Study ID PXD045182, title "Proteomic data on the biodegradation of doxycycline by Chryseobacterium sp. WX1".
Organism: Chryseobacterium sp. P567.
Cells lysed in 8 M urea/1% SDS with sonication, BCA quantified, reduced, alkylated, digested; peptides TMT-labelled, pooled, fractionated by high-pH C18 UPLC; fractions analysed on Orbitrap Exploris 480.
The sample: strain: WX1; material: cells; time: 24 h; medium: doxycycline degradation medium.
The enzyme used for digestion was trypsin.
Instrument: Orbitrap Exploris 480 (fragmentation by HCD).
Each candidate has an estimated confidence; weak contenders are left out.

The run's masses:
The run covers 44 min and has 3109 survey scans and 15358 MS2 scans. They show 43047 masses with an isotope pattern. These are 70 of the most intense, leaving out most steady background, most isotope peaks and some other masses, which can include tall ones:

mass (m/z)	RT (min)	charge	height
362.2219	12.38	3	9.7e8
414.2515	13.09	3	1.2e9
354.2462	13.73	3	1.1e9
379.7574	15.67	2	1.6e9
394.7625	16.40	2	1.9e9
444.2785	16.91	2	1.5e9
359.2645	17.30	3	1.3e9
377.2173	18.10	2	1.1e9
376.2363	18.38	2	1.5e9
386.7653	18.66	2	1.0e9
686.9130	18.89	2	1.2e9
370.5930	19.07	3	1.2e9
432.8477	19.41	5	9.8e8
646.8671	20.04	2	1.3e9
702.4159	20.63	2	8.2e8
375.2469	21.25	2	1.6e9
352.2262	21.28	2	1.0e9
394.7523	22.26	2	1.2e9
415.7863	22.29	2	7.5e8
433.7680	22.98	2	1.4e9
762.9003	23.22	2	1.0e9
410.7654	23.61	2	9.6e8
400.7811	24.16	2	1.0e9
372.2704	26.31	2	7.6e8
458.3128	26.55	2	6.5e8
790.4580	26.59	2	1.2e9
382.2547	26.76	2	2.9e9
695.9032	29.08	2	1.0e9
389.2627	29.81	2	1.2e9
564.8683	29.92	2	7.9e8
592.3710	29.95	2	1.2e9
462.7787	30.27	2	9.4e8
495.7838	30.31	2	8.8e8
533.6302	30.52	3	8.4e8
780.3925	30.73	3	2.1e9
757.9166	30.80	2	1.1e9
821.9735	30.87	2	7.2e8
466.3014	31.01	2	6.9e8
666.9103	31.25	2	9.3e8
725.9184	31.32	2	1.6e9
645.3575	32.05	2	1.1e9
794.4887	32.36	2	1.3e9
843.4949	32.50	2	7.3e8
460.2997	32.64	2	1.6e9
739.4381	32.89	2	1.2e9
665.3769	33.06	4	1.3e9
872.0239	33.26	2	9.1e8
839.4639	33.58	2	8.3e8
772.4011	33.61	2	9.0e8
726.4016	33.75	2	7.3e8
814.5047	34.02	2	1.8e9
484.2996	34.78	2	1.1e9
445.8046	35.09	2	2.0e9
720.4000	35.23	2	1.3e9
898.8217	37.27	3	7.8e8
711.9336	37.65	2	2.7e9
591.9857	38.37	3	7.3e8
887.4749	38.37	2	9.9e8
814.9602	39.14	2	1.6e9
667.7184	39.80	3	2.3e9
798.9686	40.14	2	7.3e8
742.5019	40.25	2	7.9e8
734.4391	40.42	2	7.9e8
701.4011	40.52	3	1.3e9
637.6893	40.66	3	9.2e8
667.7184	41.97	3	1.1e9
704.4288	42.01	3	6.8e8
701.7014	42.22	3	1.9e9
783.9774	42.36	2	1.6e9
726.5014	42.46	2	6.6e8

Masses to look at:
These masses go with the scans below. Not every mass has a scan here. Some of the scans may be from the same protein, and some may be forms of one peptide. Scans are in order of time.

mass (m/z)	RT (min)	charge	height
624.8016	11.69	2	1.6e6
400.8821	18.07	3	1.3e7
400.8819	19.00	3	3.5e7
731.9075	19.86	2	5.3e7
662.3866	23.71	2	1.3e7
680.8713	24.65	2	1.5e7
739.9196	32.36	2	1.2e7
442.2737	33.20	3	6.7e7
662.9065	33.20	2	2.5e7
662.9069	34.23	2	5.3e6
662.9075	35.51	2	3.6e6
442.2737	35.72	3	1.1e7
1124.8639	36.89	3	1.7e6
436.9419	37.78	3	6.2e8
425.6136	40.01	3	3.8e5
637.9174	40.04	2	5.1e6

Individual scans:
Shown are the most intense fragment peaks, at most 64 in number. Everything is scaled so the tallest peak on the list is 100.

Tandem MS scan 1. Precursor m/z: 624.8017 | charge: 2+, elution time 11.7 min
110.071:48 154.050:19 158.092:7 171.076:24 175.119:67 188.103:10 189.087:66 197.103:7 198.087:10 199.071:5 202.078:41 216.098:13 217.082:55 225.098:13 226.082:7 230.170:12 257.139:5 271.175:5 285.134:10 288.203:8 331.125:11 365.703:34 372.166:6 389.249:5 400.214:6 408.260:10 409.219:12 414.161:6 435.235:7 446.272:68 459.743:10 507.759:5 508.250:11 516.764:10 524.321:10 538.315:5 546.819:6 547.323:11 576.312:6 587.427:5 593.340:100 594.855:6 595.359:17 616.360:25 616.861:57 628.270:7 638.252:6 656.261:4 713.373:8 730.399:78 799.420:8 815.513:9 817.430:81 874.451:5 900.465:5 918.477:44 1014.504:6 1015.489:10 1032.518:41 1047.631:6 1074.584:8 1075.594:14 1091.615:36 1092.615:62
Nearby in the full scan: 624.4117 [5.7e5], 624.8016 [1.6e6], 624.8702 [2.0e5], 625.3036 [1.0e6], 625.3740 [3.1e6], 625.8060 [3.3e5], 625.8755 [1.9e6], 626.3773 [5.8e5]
Peptide candidates:
1. SENTSHFGTIR: near certain, 99%
Matched peaks:
110.071 48 immonium H
154.050 19 ?
158.092 7 y1-NH3
171.076 24 ?
175.119 67 y1
188.103 10 int(NT-CO)
189.087 66 a2
197.103 7 int(SH-CO)
198.087 10 int(NT-H2O)
199.071 5 b2-H2O
202.078 41 ?
216.098 13 int(NT)
217.082 55 b2
225.098 13 int(SH)
226.082 7 ?
230.170 12 ?
257.139 5 int(HF-CO)
271.175 5 y2-NH3
285.134 10 int(HF)
288.203 8 y2
331.125 11 b3
365.703 34 y6^2
372.166 6 int(SHF)
389.249 5 y3
400.214 6 y7-H2O^2
408.260 10 ?
409.219 12 y7^2
414.161 6 b4-H2O
435.235 7 ?
446.272 68 y4
459.743 10 y8^2
507.759 5 y9-H2O^2
508.250 11 y9-NH3^2
516.764 10 y9^2
524.321 10 ?
538.315 5 ?
546.819 6 ?
547.323 11 ?
576.312 6 y5-NH3
587.427 5 ?
593.340 100 y5
594.855 6 ?
595.359 17 ?
616.360 25 ?
616.861 57 ?
628.270 7 a6
638.252 6 b6-H2O
656.261 4 b6
713.373 8 y6-NH3
730.399 78 y6
799.420 8 y7-H2O
815.513 9 ?
817.430 81 y7
874.451 5 ?
900.465 5 y8-H2O
918.477 44 y8
1014.504 6 y9-H2O
1015.489 10 y9-NH3
1032.518 41 y9
1047.631 6 ?
1074.584 8 ?
1075.594 14 ?
1091.615 36 ?
1092.615 62 ?

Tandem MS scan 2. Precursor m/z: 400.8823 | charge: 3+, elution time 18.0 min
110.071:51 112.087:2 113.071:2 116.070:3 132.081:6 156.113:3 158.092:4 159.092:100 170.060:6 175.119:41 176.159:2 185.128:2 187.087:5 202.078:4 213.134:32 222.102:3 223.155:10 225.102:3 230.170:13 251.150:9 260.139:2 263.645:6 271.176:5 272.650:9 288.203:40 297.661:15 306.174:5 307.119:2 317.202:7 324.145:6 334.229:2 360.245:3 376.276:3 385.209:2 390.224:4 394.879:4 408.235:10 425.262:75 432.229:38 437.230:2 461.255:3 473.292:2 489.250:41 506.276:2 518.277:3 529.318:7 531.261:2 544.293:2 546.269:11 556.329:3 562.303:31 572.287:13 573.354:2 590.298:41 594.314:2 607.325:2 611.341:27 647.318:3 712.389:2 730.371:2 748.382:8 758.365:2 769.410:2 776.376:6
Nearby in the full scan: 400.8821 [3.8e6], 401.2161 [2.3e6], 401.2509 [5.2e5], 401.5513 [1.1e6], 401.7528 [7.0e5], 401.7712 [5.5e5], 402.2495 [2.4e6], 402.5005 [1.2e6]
Peptide candidates:
1. [+229.1629]-SN[+0.9840]GTWHIR: near certain, 99%
Matched peaks:
110.071 51 immonium H
112.087 2 immonium R-NH3
113.071 2 ?
116.070 3 ?
132.081 6 ?
156.113 3 ?
158.092 4 y1-NH3
159.092 100 immonium W
170.060 6 ?
175.119 41 y1
176.159 2 ?
185.128 2 ?
187.087 5 ?
202.078 4 ?
213.134 32 y3^2
222.102 3 ?
223.155 10 int(HI-CO)
225.102 3 ?
230.170 13 tag ion
251.150 9 int(HI)
260.139 2 ?
263.645 6 ?
271.176 5 y2-NH3
272.650 9 ?
288.203 40 y2
297.661 15 y4-NH3^2
306.174 5 y4^2
307.119 2 ?
317.202 7 b1
324.145 6 int(WH)
334.229 2 ?
360.245 3 ?
376.276 3 ?
385.209 2 y6^2
390.224 4 ?
394.879 4 parent-H2O^3
408.235 10 y3-NH3
425.262 75 y3
432.229 38 b2
437.230 2 int(WHI)
461.255 3 a3
473.292 2 ?
489.250 41 b3
506.276 2 ?
518.277 3 ?
529.318 7 ?
531.261 2 ?
544.293 2 ?
546.269 11 ?
556.329 3 ?
562.303 31 a4
572.287 13 b4-H2O
573.354 2 ?
590.298 41 b4
594.314 2 y4-NH3
607.325 2 ?
611.341 27 y4
647.318 3 ?
712.389 2 y5
730.371 2 ?
748.382 8 a5
758.365 2 b5-H2O
769.410 2 y6
776.376 6 b5

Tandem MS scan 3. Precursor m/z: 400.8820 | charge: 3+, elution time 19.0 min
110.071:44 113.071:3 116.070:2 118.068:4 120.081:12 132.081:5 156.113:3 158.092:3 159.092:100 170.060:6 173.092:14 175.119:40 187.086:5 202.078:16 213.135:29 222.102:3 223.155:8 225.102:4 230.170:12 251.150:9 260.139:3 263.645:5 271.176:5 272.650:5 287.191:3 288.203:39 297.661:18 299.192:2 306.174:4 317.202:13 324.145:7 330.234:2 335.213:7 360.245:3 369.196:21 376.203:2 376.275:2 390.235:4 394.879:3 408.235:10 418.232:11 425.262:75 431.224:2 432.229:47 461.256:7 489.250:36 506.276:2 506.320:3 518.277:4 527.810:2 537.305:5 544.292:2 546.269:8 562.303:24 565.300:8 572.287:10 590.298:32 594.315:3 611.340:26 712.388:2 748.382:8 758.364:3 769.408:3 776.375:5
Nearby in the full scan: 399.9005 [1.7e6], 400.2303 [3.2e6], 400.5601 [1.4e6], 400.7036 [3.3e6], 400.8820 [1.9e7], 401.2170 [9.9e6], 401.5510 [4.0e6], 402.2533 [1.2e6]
The same precursor as scan 2. The peaks in common include that scan's y1, y2, y3, y3^2, y4, y4^2, y5 and y6.
Peptide candidates:
1. [+229.1629]-SN[+0.9840]GTWHIR: near certain, 99%
Matched peaks:
110.071 44 immonium H
113.071 3 ?
116.070 2 ?
118.068 4 ?
120.081 12 ?
132.081 5 ?
156.113 3 ?
158.092 3 y1-NH3
159.092 100 immonium W
170.060 6 ?
173.092 14 ?
175.119 40 y1
187.086 5 ?
202.078 16 ?
213.135 29 y3^2
222.102 3 ?
223.155 8 int(HI-CO)
225.102 4 ?
230.170 12 tag ion
251.150 9 int(HI)
260.139 3 ?
263.645 5 ?
271.176 5 y2-NH3
272.650 5 ?
287.191 3 ?
288.203 39 y2
297.661 18 y4-NH3^2
299.192 2 ?
306.174 4 y4^2
317.202 13 b1
324.145 7 int(WH)
330.234 2 ?
335.213 7 ?
360.245 3 ?
369.196 21 ?
376.203 2 y6-H2O^2
376.275 2 ?
390.235 4 ?
394.879 3 parent-H2O^3
408.235 10 y3-NH3
418.232 11 ?
425.262 75 y3
431.224 2 ?
432.229 47 b2
461.256 7 a3
489.250 36 b3
506.276 2 ?
506.320 3 ?
518.277 4 ?
527.810 2 ?
537.305 5 ?
544.292 2 ?
546.269 8 ?
562.303 24 a4
565.300 8 ?
572.287 10 b4-H2O
590.298 32 b4
594.315 3 y4-NH3
611.340 26 y4
712.388 2 y5
748.382 8 a5
758.364 3 b5-H2O
769.408 3 y6
776.375 5 b5

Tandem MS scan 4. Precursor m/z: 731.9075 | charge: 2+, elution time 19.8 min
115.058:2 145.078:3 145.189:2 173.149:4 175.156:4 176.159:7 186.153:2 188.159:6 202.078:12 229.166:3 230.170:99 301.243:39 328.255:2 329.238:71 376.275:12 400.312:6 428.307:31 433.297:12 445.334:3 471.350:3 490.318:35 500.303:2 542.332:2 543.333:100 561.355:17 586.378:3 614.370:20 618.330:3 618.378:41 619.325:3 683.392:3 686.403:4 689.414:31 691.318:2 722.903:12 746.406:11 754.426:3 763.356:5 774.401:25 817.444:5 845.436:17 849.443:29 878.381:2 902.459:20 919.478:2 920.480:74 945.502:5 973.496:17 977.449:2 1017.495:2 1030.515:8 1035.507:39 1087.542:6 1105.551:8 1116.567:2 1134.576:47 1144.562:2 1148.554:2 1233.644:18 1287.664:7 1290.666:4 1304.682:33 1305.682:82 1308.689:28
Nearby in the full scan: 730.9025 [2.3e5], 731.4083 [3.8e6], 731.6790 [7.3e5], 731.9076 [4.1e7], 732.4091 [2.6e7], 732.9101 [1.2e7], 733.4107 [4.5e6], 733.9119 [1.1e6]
Peptide candidates:
1. [+229.1629]-VVDAC[+57.0215]AGAGGK[+229.1629]: near certain, 99%
Matched peaks:
115.058 2 ?
145.078 3 ?
145.189 2 ?
173.149 4 ?
175.156 4 ?
176.159 7 ?
186.153 2 ?
188.159 6 ?
202.078 12 ?
229.166 3 ?
230.170 99 tag ion
301.243 39 a1
328.255 2 ?
329.238 71 b1
376.275 12 y1
400.312 6 a2
428.307 31 b2
433.297 12 y2
445.334 3 ?
471.350 3 ?
490.318 35 y3
500.303 2 ?
542.332 2 ?
543.333 100 b3
561.355 17 y4
586.378 3 a4
614.370 20 b4
618.330 3 ?
618.378 41 y5
619.325 3 ?
683.392 3 ?
686.403 4 ?
689.414 31 y6
691.318 2 ?
722.903 12 parent-H2O^2
746.406 11 a5
754.426 3 ?
763.356 5 ?
774.401 25 b5
817.444 5 a6
845.436 17 b6
849.443 29 y7
878.381 2 ?
902.459 20 b7
919.478 2 ?
920.480 74 y8
945.502 5 a8
973.496 17 b8
977.449 2 ?
1017.495 2 y9-H2O
1030.515 8 b9
1035.507 39 y9
1087.542 6 b10
1105.551 8 ?
1116.567 2 y10-H2O
1134.576 47 y10
1144.562 2 ?
1148.554 2 ?
1233.644 18 ?
1287.664 7 ?
1290.666 4 ?
1304.682 33 ?
1305.682 82 ?
1308.689 28 ?

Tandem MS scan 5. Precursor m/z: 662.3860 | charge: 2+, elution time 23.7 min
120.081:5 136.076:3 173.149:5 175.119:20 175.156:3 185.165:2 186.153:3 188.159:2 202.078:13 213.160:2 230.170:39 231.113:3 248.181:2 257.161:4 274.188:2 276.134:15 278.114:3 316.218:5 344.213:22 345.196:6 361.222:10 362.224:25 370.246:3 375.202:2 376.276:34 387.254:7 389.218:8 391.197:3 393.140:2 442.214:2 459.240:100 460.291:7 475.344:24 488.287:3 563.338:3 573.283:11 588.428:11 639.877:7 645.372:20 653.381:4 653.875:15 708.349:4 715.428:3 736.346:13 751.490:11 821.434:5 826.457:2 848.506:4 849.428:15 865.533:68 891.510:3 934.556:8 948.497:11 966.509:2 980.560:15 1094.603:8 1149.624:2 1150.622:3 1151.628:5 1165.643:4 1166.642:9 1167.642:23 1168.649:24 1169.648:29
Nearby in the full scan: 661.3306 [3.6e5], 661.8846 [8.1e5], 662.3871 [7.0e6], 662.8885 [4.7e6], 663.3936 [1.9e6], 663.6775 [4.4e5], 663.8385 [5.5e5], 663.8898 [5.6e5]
Peptide candidates:
1. [+229.1629]-NN[+0.9840]NYIVK[+229.1629]: near certain, 99%
Matched peaks:
120.081 5 ?
136.076 3 immonium Y
173.149 5 ?
175.119 20 ?
175.156 3 ?
185.165 2 int(IV-CO)
186.153 3 ?
188.159 2 ?
202.078 13 ?
213.160 2 int(IV)
230.170 39 tag ion
231.113 3 ?
248.181 2 ?
257.161 4 ?
274.188 2 ?
276.134 15 ?
278.114 3 int(NY)
316.218 5 a1
344.213 22 b1
345.196 6 ?
361.222 10 ?
362.224 25 ?
370.246 3 ?
375.202 2 ?
376.276 34 y1
387.254 7 ?
389.218 8 ?
391.197 3 int(NYI)
393.140 2 int(N[+0.9840]NY)
442.214 2 b2-NH3
459.240 100 b2
460.291 7 ?
475.344 24 y2
488.287 3 ?
563.338 3 ?
573.283 11 b3
588.428 11 y3
639.877 7 ?
645.372 20 ?
653.381 4 parent-H2O^2
653.875 15 parent-NH3^2
708.349 4 a4
715.428 3 ?
736.346 13 b4
751.490 11 y4
821.434 5 a5
826.457 2 ?
848.506 4 y5-NH3
849.428 15 b5
865.533 68 y5
891.510 3 ?
934.556 8 ?
948.497 11 b6
966.509 2 ?
980.560 15 y6
1094.603 8 ?
1149.624 2 ?
1150.622 3 ?
1151.628 5 ?
1165.643 4 ?
1166.642 9 ?
1167.642 23 ?
1168.649 24 ?
1169.648 29 ?

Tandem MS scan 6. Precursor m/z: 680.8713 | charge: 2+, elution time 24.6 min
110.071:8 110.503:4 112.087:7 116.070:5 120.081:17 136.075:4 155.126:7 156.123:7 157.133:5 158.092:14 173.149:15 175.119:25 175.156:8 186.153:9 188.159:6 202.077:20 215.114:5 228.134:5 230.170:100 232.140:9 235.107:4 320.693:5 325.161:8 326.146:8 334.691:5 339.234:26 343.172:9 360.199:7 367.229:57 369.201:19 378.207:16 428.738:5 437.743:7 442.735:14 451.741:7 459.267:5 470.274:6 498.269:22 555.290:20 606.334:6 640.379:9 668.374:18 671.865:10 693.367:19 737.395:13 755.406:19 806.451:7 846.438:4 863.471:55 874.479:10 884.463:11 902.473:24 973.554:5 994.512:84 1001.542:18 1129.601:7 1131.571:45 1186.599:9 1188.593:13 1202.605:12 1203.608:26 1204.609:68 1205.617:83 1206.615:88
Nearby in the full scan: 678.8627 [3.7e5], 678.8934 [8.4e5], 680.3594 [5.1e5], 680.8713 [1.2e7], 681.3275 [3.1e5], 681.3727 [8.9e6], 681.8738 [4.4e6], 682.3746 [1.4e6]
Peptide candidates:
1. [+229.1629]-HMGISFVQGR: near certain, 99%
Matched peaks:
110.071 8 immonium H
110.503 4 ?
112.087 7 immonium R-NH3
116.070 5 ?
120.081 17 immonium F
136.075 4 ?
155.126 7 ?
156.123 7 ?
157.133 5 ?
158.092 14 y1-NH3
173.149 15 ?
175.119 25 y1
175.156 8 ?
186.153 9 ?
188.159 6 ?
202.077 20 ?
215.114 5 y2-NH3
228.134 5 int(VQ)
230.170 100 tag ion
232.140 9 y2
235.107 4 int(SF)
320.693 5 ?
325.161 8 ?
326.146 8 ?
334.691 5 ?
339.234 26 a1
343.172 9 y3-NH3
360.199 7 y3
367.229 57 b1
369.201 19 b5-H2O^2
378.207 16 b5^2
428.738 5 ?
437.743 7 ?
442.735 14 b6-H2O^2
451.741 7 b6^2
459.267 5 y4
470.274 6 a2
498.269 22 b2
555.290 20 b3
606.334 6 y5
640.379 9 a4
668.374 18 b4
671.865 10 parent-H2O^2
693.367 19 y6
737.395 13 b5-H2O
755.406 19 b5
806.451 7 y7
846.438 4 y8-NH3
863.471 55 y8
874.479 10 a6
884.463 11 b6-H2O
902.473 24 b6
973.554 5 a7
994.512 84 y9
1001.542 18 b7
1129.601 7 b8
1131.571 45 ?
1186.599 9 ?
1188.593 13 ?
1202.605 12 ?
1203.608 26 ?
1204.609 68 ?
1205.617 83 ?
1206.615 88 ?

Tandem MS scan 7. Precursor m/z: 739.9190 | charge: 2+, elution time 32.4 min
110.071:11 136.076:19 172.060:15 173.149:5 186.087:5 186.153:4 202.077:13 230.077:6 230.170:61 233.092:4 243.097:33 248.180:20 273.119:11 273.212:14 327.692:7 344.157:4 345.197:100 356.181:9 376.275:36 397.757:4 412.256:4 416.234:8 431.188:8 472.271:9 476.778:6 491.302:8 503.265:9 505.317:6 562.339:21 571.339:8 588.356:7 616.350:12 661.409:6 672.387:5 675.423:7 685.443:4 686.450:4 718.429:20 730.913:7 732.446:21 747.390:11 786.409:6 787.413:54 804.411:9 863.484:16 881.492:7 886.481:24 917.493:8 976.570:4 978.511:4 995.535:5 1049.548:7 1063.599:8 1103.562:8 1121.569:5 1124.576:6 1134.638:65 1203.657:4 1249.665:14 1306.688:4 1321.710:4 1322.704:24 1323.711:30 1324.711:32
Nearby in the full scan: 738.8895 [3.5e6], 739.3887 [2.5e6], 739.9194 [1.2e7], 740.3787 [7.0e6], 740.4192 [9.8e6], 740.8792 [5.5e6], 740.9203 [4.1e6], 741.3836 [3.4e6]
Peptide candidates:
1. [+229.1629]-N[+0.9840]ASIMGLGEK[+229.1629]: near certain, 99%
Matched peaks:
110.071 11 ?
136.076 19 ?
172.060 15 ?
173.149 5 ?
186.087 5 ?
186.153 4 ?
202.077 13 ?
230.077 6 ?
230.170 61 tag ion
233.092 4 ?
243.097 33 ?
248.180 20 ?
273.119 11 ?
273.212 14 ?
327.692 7 ?
344.157 4 ?
345.197 100 b1
356.181 9 ?
376.275 36 y1
397.757 4 ?
412.256 4 ?
416.234 8 b2
431.188 8 ?
472.271 9 ?
476.778 6 ?
491.302 8 ?
503.265 9 b3
505.317 6 y2
562.339 21 y3
571.339 8 ?
588.356 7 a4
616.350 12 b4
661.409 6 ?
672.387 5 ?
675.423 7 y4
685.443 4 ?
686.450 4 ?
718.429 20 ?
730.913 7 parent-H2O^2
732.446 21 y5
747.390 11 b5
786.409 6 ?
787.413 54 ?
804.411 9 b6
863.484 16 y6
881.492 7 ?
886.481 24 ?
917.493 8 b7
976.570 4 y7
978.511 4 ?
995.535 5 ?
1049.548 7 ?
1063.599 8 y8
1103.562 8 b9
1121.569 5 ?
1124.576 6 ?
1134.638 65 y9
1203.657 4 ?
1249.665 14 ?
1306.688 4 ?
1321.710 4 ?
1322.704 24 ?
1323.711 30 ?
1324.711 32 ?

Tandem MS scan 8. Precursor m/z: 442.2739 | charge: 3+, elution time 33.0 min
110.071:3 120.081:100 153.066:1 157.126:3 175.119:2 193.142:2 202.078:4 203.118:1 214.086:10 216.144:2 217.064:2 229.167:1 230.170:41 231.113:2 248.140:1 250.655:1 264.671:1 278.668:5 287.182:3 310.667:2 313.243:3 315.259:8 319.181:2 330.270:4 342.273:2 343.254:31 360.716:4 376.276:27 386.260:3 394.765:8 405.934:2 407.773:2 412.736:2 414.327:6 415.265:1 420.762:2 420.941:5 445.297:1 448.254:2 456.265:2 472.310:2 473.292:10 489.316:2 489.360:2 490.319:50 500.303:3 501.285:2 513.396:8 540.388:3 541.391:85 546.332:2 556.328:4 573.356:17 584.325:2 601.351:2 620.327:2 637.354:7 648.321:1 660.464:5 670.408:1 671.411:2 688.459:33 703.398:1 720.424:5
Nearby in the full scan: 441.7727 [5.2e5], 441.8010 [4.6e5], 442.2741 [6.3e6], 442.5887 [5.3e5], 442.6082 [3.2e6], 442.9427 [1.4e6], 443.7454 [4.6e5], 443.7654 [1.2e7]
Peptide candidates:
1. [+229.1629]-IVVFM[+15.9949]NK[+229.1629]: very likely, 95%
Matched peaks:
110.071 3 ?
120.081 100 immonium F
153.066 1 ?
157.126 3 ?
175.119 2 ?
193.142 2 ?
202.078 4 ?
203.118 1 ?
214.086 10 ?
216.144 2 ?
217.064 2 ?
229.167 1 ?
230.170 41 tag ion
231.113 2 ?
248.140 1 ?
250.655 1 ?
264.671 1 ?
278.668 5 ?
287.182 3 y3-CH4SO^2
310.667 2 y3-NH3^2
313.243 3 ?
315.259 8 a1
319.181 2 y3^2
330.270 4 ?
342.273 2 ?
343.254 31 b1
360.716 4 ?
376.276 27 y1
386.260 3 ?
394.765 8 ?
405.934 2 ?
407.773 2 ?
412.736 2 ?
414.327 6 a2
415.265 1 ?
420.762 2 ?
420.941 5 parent-CH4SO^3
445.297 1 ?
448.254 2 ?
456.265 2 ?
472.310 2 y2-H2O
473.292 10 y2-NH3
489.316 2 ?
489.360 2 ?
490.319 50 y2
500.303 3 ?
501.285 2 ?
513.396 8 a3
540.388 3 ?
541.391 85 b3
546.332 2 ?
556.328 4 ?
573.356 17 y3-CH4SO
584.325 2 ?
601.351 2 ?
620.327 2 y3-NH3
637.354 7 y3
648.321 1 ?
660.464 5 a4
670.408 1 ?
671.411 2 ?
688.459 33 b4
703.398 1 ?
720.424 5 y4-CH4SO

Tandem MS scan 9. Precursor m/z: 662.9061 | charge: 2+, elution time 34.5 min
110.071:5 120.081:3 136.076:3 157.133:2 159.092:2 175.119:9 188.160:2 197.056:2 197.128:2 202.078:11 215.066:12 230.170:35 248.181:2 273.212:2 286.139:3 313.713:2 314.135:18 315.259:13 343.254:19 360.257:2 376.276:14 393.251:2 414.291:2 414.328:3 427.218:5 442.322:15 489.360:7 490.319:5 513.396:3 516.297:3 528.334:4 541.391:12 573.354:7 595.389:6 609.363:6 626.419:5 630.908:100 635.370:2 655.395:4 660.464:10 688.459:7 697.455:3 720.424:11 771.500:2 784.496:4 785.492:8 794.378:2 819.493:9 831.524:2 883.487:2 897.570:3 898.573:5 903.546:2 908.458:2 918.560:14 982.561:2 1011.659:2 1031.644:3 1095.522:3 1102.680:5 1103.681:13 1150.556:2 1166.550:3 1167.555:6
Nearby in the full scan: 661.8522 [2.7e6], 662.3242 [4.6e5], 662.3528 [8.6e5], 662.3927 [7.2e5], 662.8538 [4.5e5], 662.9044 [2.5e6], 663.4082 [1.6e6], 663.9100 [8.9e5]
The same neutral mass as scan 8, at another charge. The peaks in common include scan 8's b1, b3, b4, y1 and y2.
Peptide candidates:
1. [+229.1629]-IVVFM[+15.9949]NK[+229.1629]: near certain, 99%
Matched peaks:
110.071 5 ?
120.081 3 immonium F
136.076 3 ?
157.133 2 ?
159.092 2 ?
175.119 9 ?
188.160 2 ?
197.056 2 ?
197.128 2 ?
202.078 11 ?
215.066 12 ?
230.170 35 tag ion
248.181 2 ?
273.212 2 ?
286.139 3 ?
313.713 2 ?
314.135 18 ?
315.259 13 a1
343.254 19 b1
360.257 2 ?
376.276 14 y1
393.251 2 ?
414.291 2 ?
414.328 3 a2
427.218 5 ?
442.322 15 b2
489.360 7 ?
490.319 5 y2
513.396 3 a3
516.297 3 ?
528.334 4 ?
541.391 12 b3
573.354 7 y3-CH4SO
595.389 6 ?
609.363 6 ?
626.419 5 ?
630.908 100 parent-CH4SO^2
635.370 2 ?
655.395 4 ?
660.464 10 a4
688.459 7 b4
697.455 3 ?
720.424 11 y4-CH4SO
771.500 2 b5-CH4SO
784.496 4 ?
785.492 8 ?
794.378 2 ?
819.493 9 y5-CH4SO
831.524 2 ?
883.487 2 y5
897.570 3 ?
898.573 5 ?
903.546 2 ?
908.458 2 ?
918.560 14 y6-CH4SO
982.561 2 y6
1011.659 2 ?
1031.644 3 ?
1095.522 3 ?
1102.680 5 ?
1103.681 13 ?
1150.556 2 ?
1166.550 3 ?
1167.555 6 ?

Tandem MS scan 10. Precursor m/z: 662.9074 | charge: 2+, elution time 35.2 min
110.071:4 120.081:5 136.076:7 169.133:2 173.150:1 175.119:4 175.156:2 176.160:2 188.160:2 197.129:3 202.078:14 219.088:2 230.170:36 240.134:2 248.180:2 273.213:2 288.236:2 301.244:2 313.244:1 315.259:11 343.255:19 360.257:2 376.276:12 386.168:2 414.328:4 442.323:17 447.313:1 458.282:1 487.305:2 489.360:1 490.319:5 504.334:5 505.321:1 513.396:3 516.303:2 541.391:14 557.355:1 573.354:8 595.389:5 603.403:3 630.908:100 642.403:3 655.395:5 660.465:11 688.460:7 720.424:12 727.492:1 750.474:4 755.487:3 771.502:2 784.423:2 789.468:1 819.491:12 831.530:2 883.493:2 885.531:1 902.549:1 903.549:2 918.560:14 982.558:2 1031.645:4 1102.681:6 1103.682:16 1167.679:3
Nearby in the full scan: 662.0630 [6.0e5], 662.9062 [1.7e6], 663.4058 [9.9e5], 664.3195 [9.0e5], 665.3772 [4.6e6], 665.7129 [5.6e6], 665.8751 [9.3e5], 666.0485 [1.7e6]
Same neutral mass as scan 8, at another charge, but 2 min later. Recurring here: scan 8's b1, b3, b4, y1 and y2.
Peptide candidates:
1. [+229.1629]-IVVFM[+15.9949]NK[+229.1629]: near certain, 99%
Matched peaks:
110.071 4 ?
120.081 5 immonium F
136.076 7 ?
169.133 2 ?
173.150 1 ?
175.119 4 ?
175.156 2 ?
176.160 2 ?
188.160 2 ?
197.129 3 ?
202.078 14 ?
219.088 2 ?
230.170 36 tag ion
240.134 2 ?
248.180 2 ?
273.213 2 ?
288.236 2 ?
301.244 2 ?
313.244 1 ?
315.259 11 a1
343.255 19 b1
360.257 2 ?
376.276 12 y1
386.168 2 ?
414.328 4 a2
442.323 17 b2
447.313 1 ?
458.282 1 ?
487.305 2 ?
489.360 1 ?
490.319 5 y2
504.334 5 ?
505.321 1 ?
513.396 3 a3
516.303 2 ?
541.391 14 b3
557.355 1 ?
573.354 8 y3-CH4SO
595.389 5 ?
603.403 3 ?
630.908 100 parent-CH4SO^2
642.403 3 ?
655.395 5 ?
660.465 11 a4
688.460 7 b4
720.424 12 y4-CH4SO
727.492 1 ?
750.474 4 ?
755.487 3 ?
771.502 2 b5-CH4SO
784.423 2 y4
789.468 1 ?
819.491 12 y5-CH4SO
831.530 2 ?
883.493 2 y5
885.531 1 ?
902.549 1 ?
903.549 2 ?
918.560 14 y6-CH4SO
982.558 2 y6
1031.645 4 ?
1102.681 6 ?
1103.682 16 ?
1167.679 3 ?

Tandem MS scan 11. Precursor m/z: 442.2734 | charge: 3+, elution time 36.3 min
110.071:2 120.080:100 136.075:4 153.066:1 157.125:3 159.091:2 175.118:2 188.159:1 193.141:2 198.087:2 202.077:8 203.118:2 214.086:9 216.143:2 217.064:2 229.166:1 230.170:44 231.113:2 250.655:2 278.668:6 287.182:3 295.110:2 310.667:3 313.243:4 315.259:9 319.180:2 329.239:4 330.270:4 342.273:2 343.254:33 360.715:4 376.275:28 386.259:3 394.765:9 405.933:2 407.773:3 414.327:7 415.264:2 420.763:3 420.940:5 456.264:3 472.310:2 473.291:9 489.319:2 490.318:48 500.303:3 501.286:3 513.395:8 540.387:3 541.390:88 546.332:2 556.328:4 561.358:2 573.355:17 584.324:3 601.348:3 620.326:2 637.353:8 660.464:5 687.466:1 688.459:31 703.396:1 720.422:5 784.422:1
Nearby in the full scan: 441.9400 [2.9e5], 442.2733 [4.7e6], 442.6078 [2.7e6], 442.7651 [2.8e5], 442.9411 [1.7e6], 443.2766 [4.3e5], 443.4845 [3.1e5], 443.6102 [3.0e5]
Same neutral mass as scan 9, in a different charge state, but 2 min later. Recurring here: that scan's b1, b3, b4, y1 and y2.
Peptide candidates:
1. [+229.1629]-IVVFM[+15.9949]NK[+229.1629]: very likely, 95%
Matched peaks:
110.071 2 ?
120.080 100 immonium F
136.075 4 ?
153.066 1 ?
157.125 3 ?
159.091 2 ?
175.118 2 ?
188.159 1 ?
193.141 2 ?
198.087 2 ?
202.077 8 ?
203.118 2 ?
214.086 9 ?
216.143 2 ?
217.064 2 ?
229.166 1 ?
230.170 44 tag ion
231.113 2 ?
250.655 2 ?
278.668 6 ?
287.182 3 y3-CH4SO^2
295.110 2 int(FM[+15.9949])
310.667 3 y3-NH3^2
313.243 4 ?
315.259 9 a1
319.180 2 y3^2
329.239 4 ?
330.270 4 ?
342.273 2 ?
343.254 33 b1
360.715 4 ?
376.275 28 y1
386.259 3 ?
394.765 9 ?
405.933 2 ?
407.773 3 ?
414.327 7 a2
415.264 2 ?
420.763 3 ?
420.940 5 parent-CH4SO^3
456.264 3 ?
472.310 2 y2-H2O
473.291 9 y2-NH3
489.319 2 ?
490.318 48 y2
500.303 3 ?
501.286 3 ?
513.395 8 a3
540.387 3 ?
541.390 88 b3
546.332 2 ?
556.328 4 ?
561.358 2 ?
573.355 17 y3-CH4SO
584.324 3 ?
601.348 3 ?
620.326 2 y3-NH3
637.353 8 y3
660.464 5 a4
687.466 1 ?
688.459 31 b4
703.396 1 ?
720.422 5 y4-CH4SO
784.422 1 y4

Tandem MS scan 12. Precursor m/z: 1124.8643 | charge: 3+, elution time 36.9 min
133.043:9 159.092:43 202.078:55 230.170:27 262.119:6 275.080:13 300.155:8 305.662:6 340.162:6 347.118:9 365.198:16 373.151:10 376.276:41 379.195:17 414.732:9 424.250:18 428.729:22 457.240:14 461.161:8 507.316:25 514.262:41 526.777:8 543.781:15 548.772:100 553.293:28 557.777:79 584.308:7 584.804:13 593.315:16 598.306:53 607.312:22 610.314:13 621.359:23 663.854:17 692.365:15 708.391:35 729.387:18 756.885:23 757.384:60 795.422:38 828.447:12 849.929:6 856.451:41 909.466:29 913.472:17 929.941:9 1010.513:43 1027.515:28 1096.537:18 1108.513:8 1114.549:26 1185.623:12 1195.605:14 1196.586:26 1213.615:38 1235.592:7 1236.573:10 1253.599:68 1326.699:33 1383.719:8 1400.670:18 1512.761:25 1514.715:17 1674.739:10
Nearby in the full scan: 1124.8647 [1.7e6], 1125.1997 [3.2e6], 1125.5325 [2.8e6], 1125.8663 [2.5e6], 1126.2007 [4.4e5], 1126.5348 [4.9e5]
Peptide candidates:
1. [+229.1629]-GHEGFVGNSVIGEWC[+57.0215]NFGADTNSSNMK[+229.1629]: near certain, 99%
Matched peaks:
133.043 9 immonium C(cam)
159.092 43 immonium W
202.078 55 ?
230.170 27 tag ion
262.119 6 int(NF)
275.080 13 int(C[+57.0215]N)
300.155 8 int(IGE)
305.662 6 b4^2
340.162 6 ?
347.118 9 int(WC[+57.0215])
365.198 16 ?
373.151 10 int(GEW)
376.276 41 y1
379.195 17 b5^2
414.732 9 ?
424.250 18 b2
428.729 22 b6^2
457.240 14 b7^2
461.161 8 int(WC[+57.0215]N)
507.316 25 y2
514.262 41 b8^2
526.777 8 ?
543.781 15 ?
548.772 100 b9-H2O^2
553.293 28 b3
557.777 79 b9^2
584.308 7 ?
584.804 13 ?
593.315 16 ?
598.306 53 b10-H2O^2
607.312 22 b10^2
610.314 13 b4
621.359 23 y3
663.854 17 b11^2
692.365 15 b12^2
708.391 35 y4
729.387 18 a5
756.885 23 b13^2
757.384 60 b5
795.422 38 y5
828.447 12 ?
849.929 6 b14^2
856.451 41 b6
909.466 29 y6
913.472 17 b7
929.941 9 b15^2
1010.513 43 y7
1027.515 28 b8
1096.537 18 b9-H2O
1108.513 8 y8-NH3
1114.549 26 b9
1185.623 12 a10
1195.605 14 b10-H2O
1196.586 26 y9
1213.615 38 b10
1235.592 7 y10-H2O
1236.573 10 y10-NH3
1253.599 68 y10
1326.699 33 b11
1383.719 8 b12
1400.670 18 y11
1512.761 25 b13
1514.715 17 y12
1674.739 10 y13

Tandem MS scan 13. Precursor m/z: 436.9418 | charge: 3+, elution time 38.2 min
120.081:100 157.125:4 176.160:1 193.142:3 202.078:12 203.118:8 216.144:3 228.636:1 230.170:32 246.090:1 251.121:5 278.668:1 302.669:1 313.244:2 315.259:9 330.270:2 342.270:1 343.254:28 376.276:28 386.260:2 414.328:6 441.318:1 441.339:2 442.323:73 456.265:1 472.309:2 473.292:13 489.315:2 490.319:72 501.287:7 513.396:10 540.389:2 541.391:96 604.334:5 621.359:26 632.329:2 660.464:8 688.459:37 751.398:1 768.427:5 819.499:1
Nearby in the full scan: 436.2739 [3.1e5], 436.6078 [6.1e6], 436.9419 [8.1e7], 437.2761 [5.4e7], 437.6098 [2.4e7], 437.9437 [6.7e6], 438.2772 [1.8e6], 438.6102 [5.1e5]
Against scan 9, this peptide measures about 15.99 Da lighter. Recurring here: that scan's b1, b2, b3, b4, y1 and y2.
Peptide candidates:
1. [+229.1629]-IVVFMNK[+229.1629]: near certain, 99%
Matched peaks:
120.081 100 immonium F
157.125 4 ?
176.160 1 ?
193.142 3 ?
202.078 12 ?
203.118 8 ?
216.144 3 ?
228.636 1 ?
230.170 32 tag ion
246.090 1 int(MN)
251.121 5 ?
278.668 1 ?
302.669 1 y3-NH3^2
313.244 2 ?
315.259 9 a1
330.270 2 ?
342.270 1 ?
343.254 28 b1
376.276 28 y1
386.260 2 ?
414.328 6 a2
441.318 1 ?
441.339 2 ?
442.323 73 b2
456.265 1 ?
472.309 2 y2-H2O
473.292 13 y2-NH3
489.315 2 ?
490.319 72 y2
501.287 7 ?
513.396 10 a3
540.389 2 ?
541.391 96 b3
604.334 5 y3-NH3
621.359 26 y3
632.329 2 ?
660.464 8 a4
688.459 37 b4
751.398 1 y4-NH3
768.427 5 y4
819.499 1 b5

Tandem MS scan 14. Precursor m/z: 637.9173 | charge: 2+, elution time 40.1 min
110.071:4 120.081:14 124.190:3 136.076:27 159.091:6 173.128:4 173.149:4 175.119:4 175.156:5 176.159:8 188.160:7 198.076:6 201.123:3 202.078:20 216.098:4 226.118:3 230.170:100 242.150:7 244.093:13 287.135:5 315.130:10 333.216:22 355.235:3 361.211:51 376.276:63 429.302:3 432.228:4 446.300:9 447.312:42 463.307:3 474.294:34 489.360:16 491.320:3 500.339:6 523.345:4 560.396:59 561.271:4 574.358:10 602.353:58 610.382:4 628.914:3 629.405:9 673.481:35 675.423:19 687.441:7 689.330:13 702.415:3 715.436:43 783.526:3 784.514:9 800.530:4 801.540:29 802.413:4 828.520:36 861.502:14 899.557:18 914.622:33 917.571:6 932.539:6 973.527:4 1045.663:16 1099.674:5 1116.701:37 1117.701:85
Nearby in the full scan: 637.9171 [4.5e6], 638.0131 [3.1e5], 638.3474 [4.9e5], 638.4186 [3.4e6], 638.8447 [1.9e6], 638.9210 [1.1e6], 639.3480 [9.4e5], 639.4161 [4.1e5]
Peptide candidates:
1. [+229.1629]-MLQLLAK[+229.1629]: near certain, 99%
Matched peaks:
110.071 4 ?
120.081 14 ?
124.190 3 ?
136.076 27 ?
159.091 6 ?
173.128 4 ?
173.149 4 ?
175.119 4 ?
175.156 5 ?
176.159 8 ?
188.160 7 ?
198.076 6 ?
201.123 3 ?
202.078 20 ?
216.098 4 ?
226.118 3 ?
230.170 100 tag ion
242.150 7 int(LQ)
244.093 13 ?
287.135 5 ?
315.130 10 ?
333.216 22 a1
355.235 3 int(LQL)
361.211 51 b1
376.276 63 y1
429.302 3 y2-H2O
432.228 4 ?
446.300 9 a2
447.312 42 y2
463.307 3 ?
474.294 34 b2
489.360 16 ?
491.320 3 ?
500.339 6 ?
523.345 4 ?
560.396 59 y3
561.271 4 ?
574.358 10 a3
602.353 58 b3
610.382 4 ?
628.914 3 parent-H2O^2
629.405 9 parent-NH3^2
673.481 35 y4
675.423 19 ?
687.441 7 a4
689.330 13 ?
702.415 3 ?
715.436 43 b4
783.526 3 ?
784.514 9 y5-NH3
800.530 4 a5
801.540 29 y5
802.413 4 ?
828.520 36 b5
861.502 14 ?
899.557 18 b6
914.622 33 y6
917.571 6 ?
932.539 6 ?
973.527 4 ?
1045.663 16 ?
1099.674 5 ?
1116.701 37 ?
1117.701 85 ?

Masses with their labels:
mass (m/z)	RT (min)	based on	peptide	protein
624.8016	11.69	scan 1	SENTSHFGTIR	YceI family protein (A0A411DQ44)
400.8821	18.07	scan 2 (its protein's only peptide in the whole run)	[+229.1629]-SN[+0.9840]GTWHIR	Uncharacterized protein (A0AAD1DW29) (rests on one peptide)
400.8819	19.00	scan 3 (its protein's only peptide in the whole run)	[+229.1629]-SN[+0.9840]GTWHIR	Uncharacterized protein (A0AAD1DW29) (rests on one peptide)
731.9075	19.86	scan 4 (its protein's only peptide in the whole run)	[+229.1629]-VVDAC[+57.0215]AGAGGK[+229.1629]	RsmB/NOP family class I SAM-dependent RNA methyltransferase (A0A1Z3W8M2) (rests on one peptide)
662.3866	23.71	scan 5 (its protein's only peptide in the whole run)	[+229.1629]-NN[+0.9840]NYIVK[+229.1629]	Polyisoprenoid-binding protein (A0A411DKB9) (rests on one peptide)
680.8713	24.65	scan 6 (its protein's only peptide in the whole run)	[+229.1629]-HMGISFVQGR	Polyisoprenoid-binding protein (A0A411DKB9) (rests on one peptide)
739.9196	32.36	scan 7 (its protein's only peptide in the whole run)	[+229.1629]-N[+0.9840]ASIMGLGEK[+229.1629]	Decarboxylase (A0A411DMT8) (rests on one peptide)
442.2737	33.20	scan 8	[+229.1629]-IVVFM[+15.9949]NK[+229.1629]	tuf
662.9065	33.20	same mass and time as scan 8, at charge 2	[+229.1629]-IVVFM[+15.9949]NK[+229.1629]	tuf
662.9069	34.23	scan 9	[+229.1629]-IVVFM[+15.9949]NK[+229.1629]	tuf
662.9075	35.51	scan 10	[+229.1629]-IVVFM[+15.9949]NK[+229.1629]	tuf
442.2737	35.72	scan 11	[+229.1629]-IVVFM[+15.9949]NK[+229.1629]	tuf
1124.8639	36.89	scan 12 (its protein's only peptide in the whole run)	[+229.1629]-GHEGFVGNSVIGEWC[+57.0215]NFGADTNSSNMK[+229.1629]	Glucose-1-phosphate thymidylyltransferase (A0A411DTS6) (rests on one peptide)
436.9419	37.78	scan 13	[+229.1629]-IVVFMNK[+229.1629]	tuf
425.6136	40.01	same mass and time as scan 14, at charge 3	[+229.1629]-MLQLLAK[+229.1629]	3-methyl-2-oxobutanoate dehydrogenase (2-methylpropanoyl-transferring) (A0A0N0ZVR5)
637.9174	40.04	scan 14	[+229.1629]-MLQLLAK[+229.1629]	3-methyl-2-oxobutanoate dehydrogenase (2-methylpropanoyl-transferring) (A0A0N0ZVR5)

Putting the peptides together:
- Scans 5 and 6: 2 peptides of Polyisoprenoid-binding protein (EU348_06245, A0A411DKB9, Chryseobacterium indologenes). These scans cover residues 38-47 and 113-119 of its 189 residues.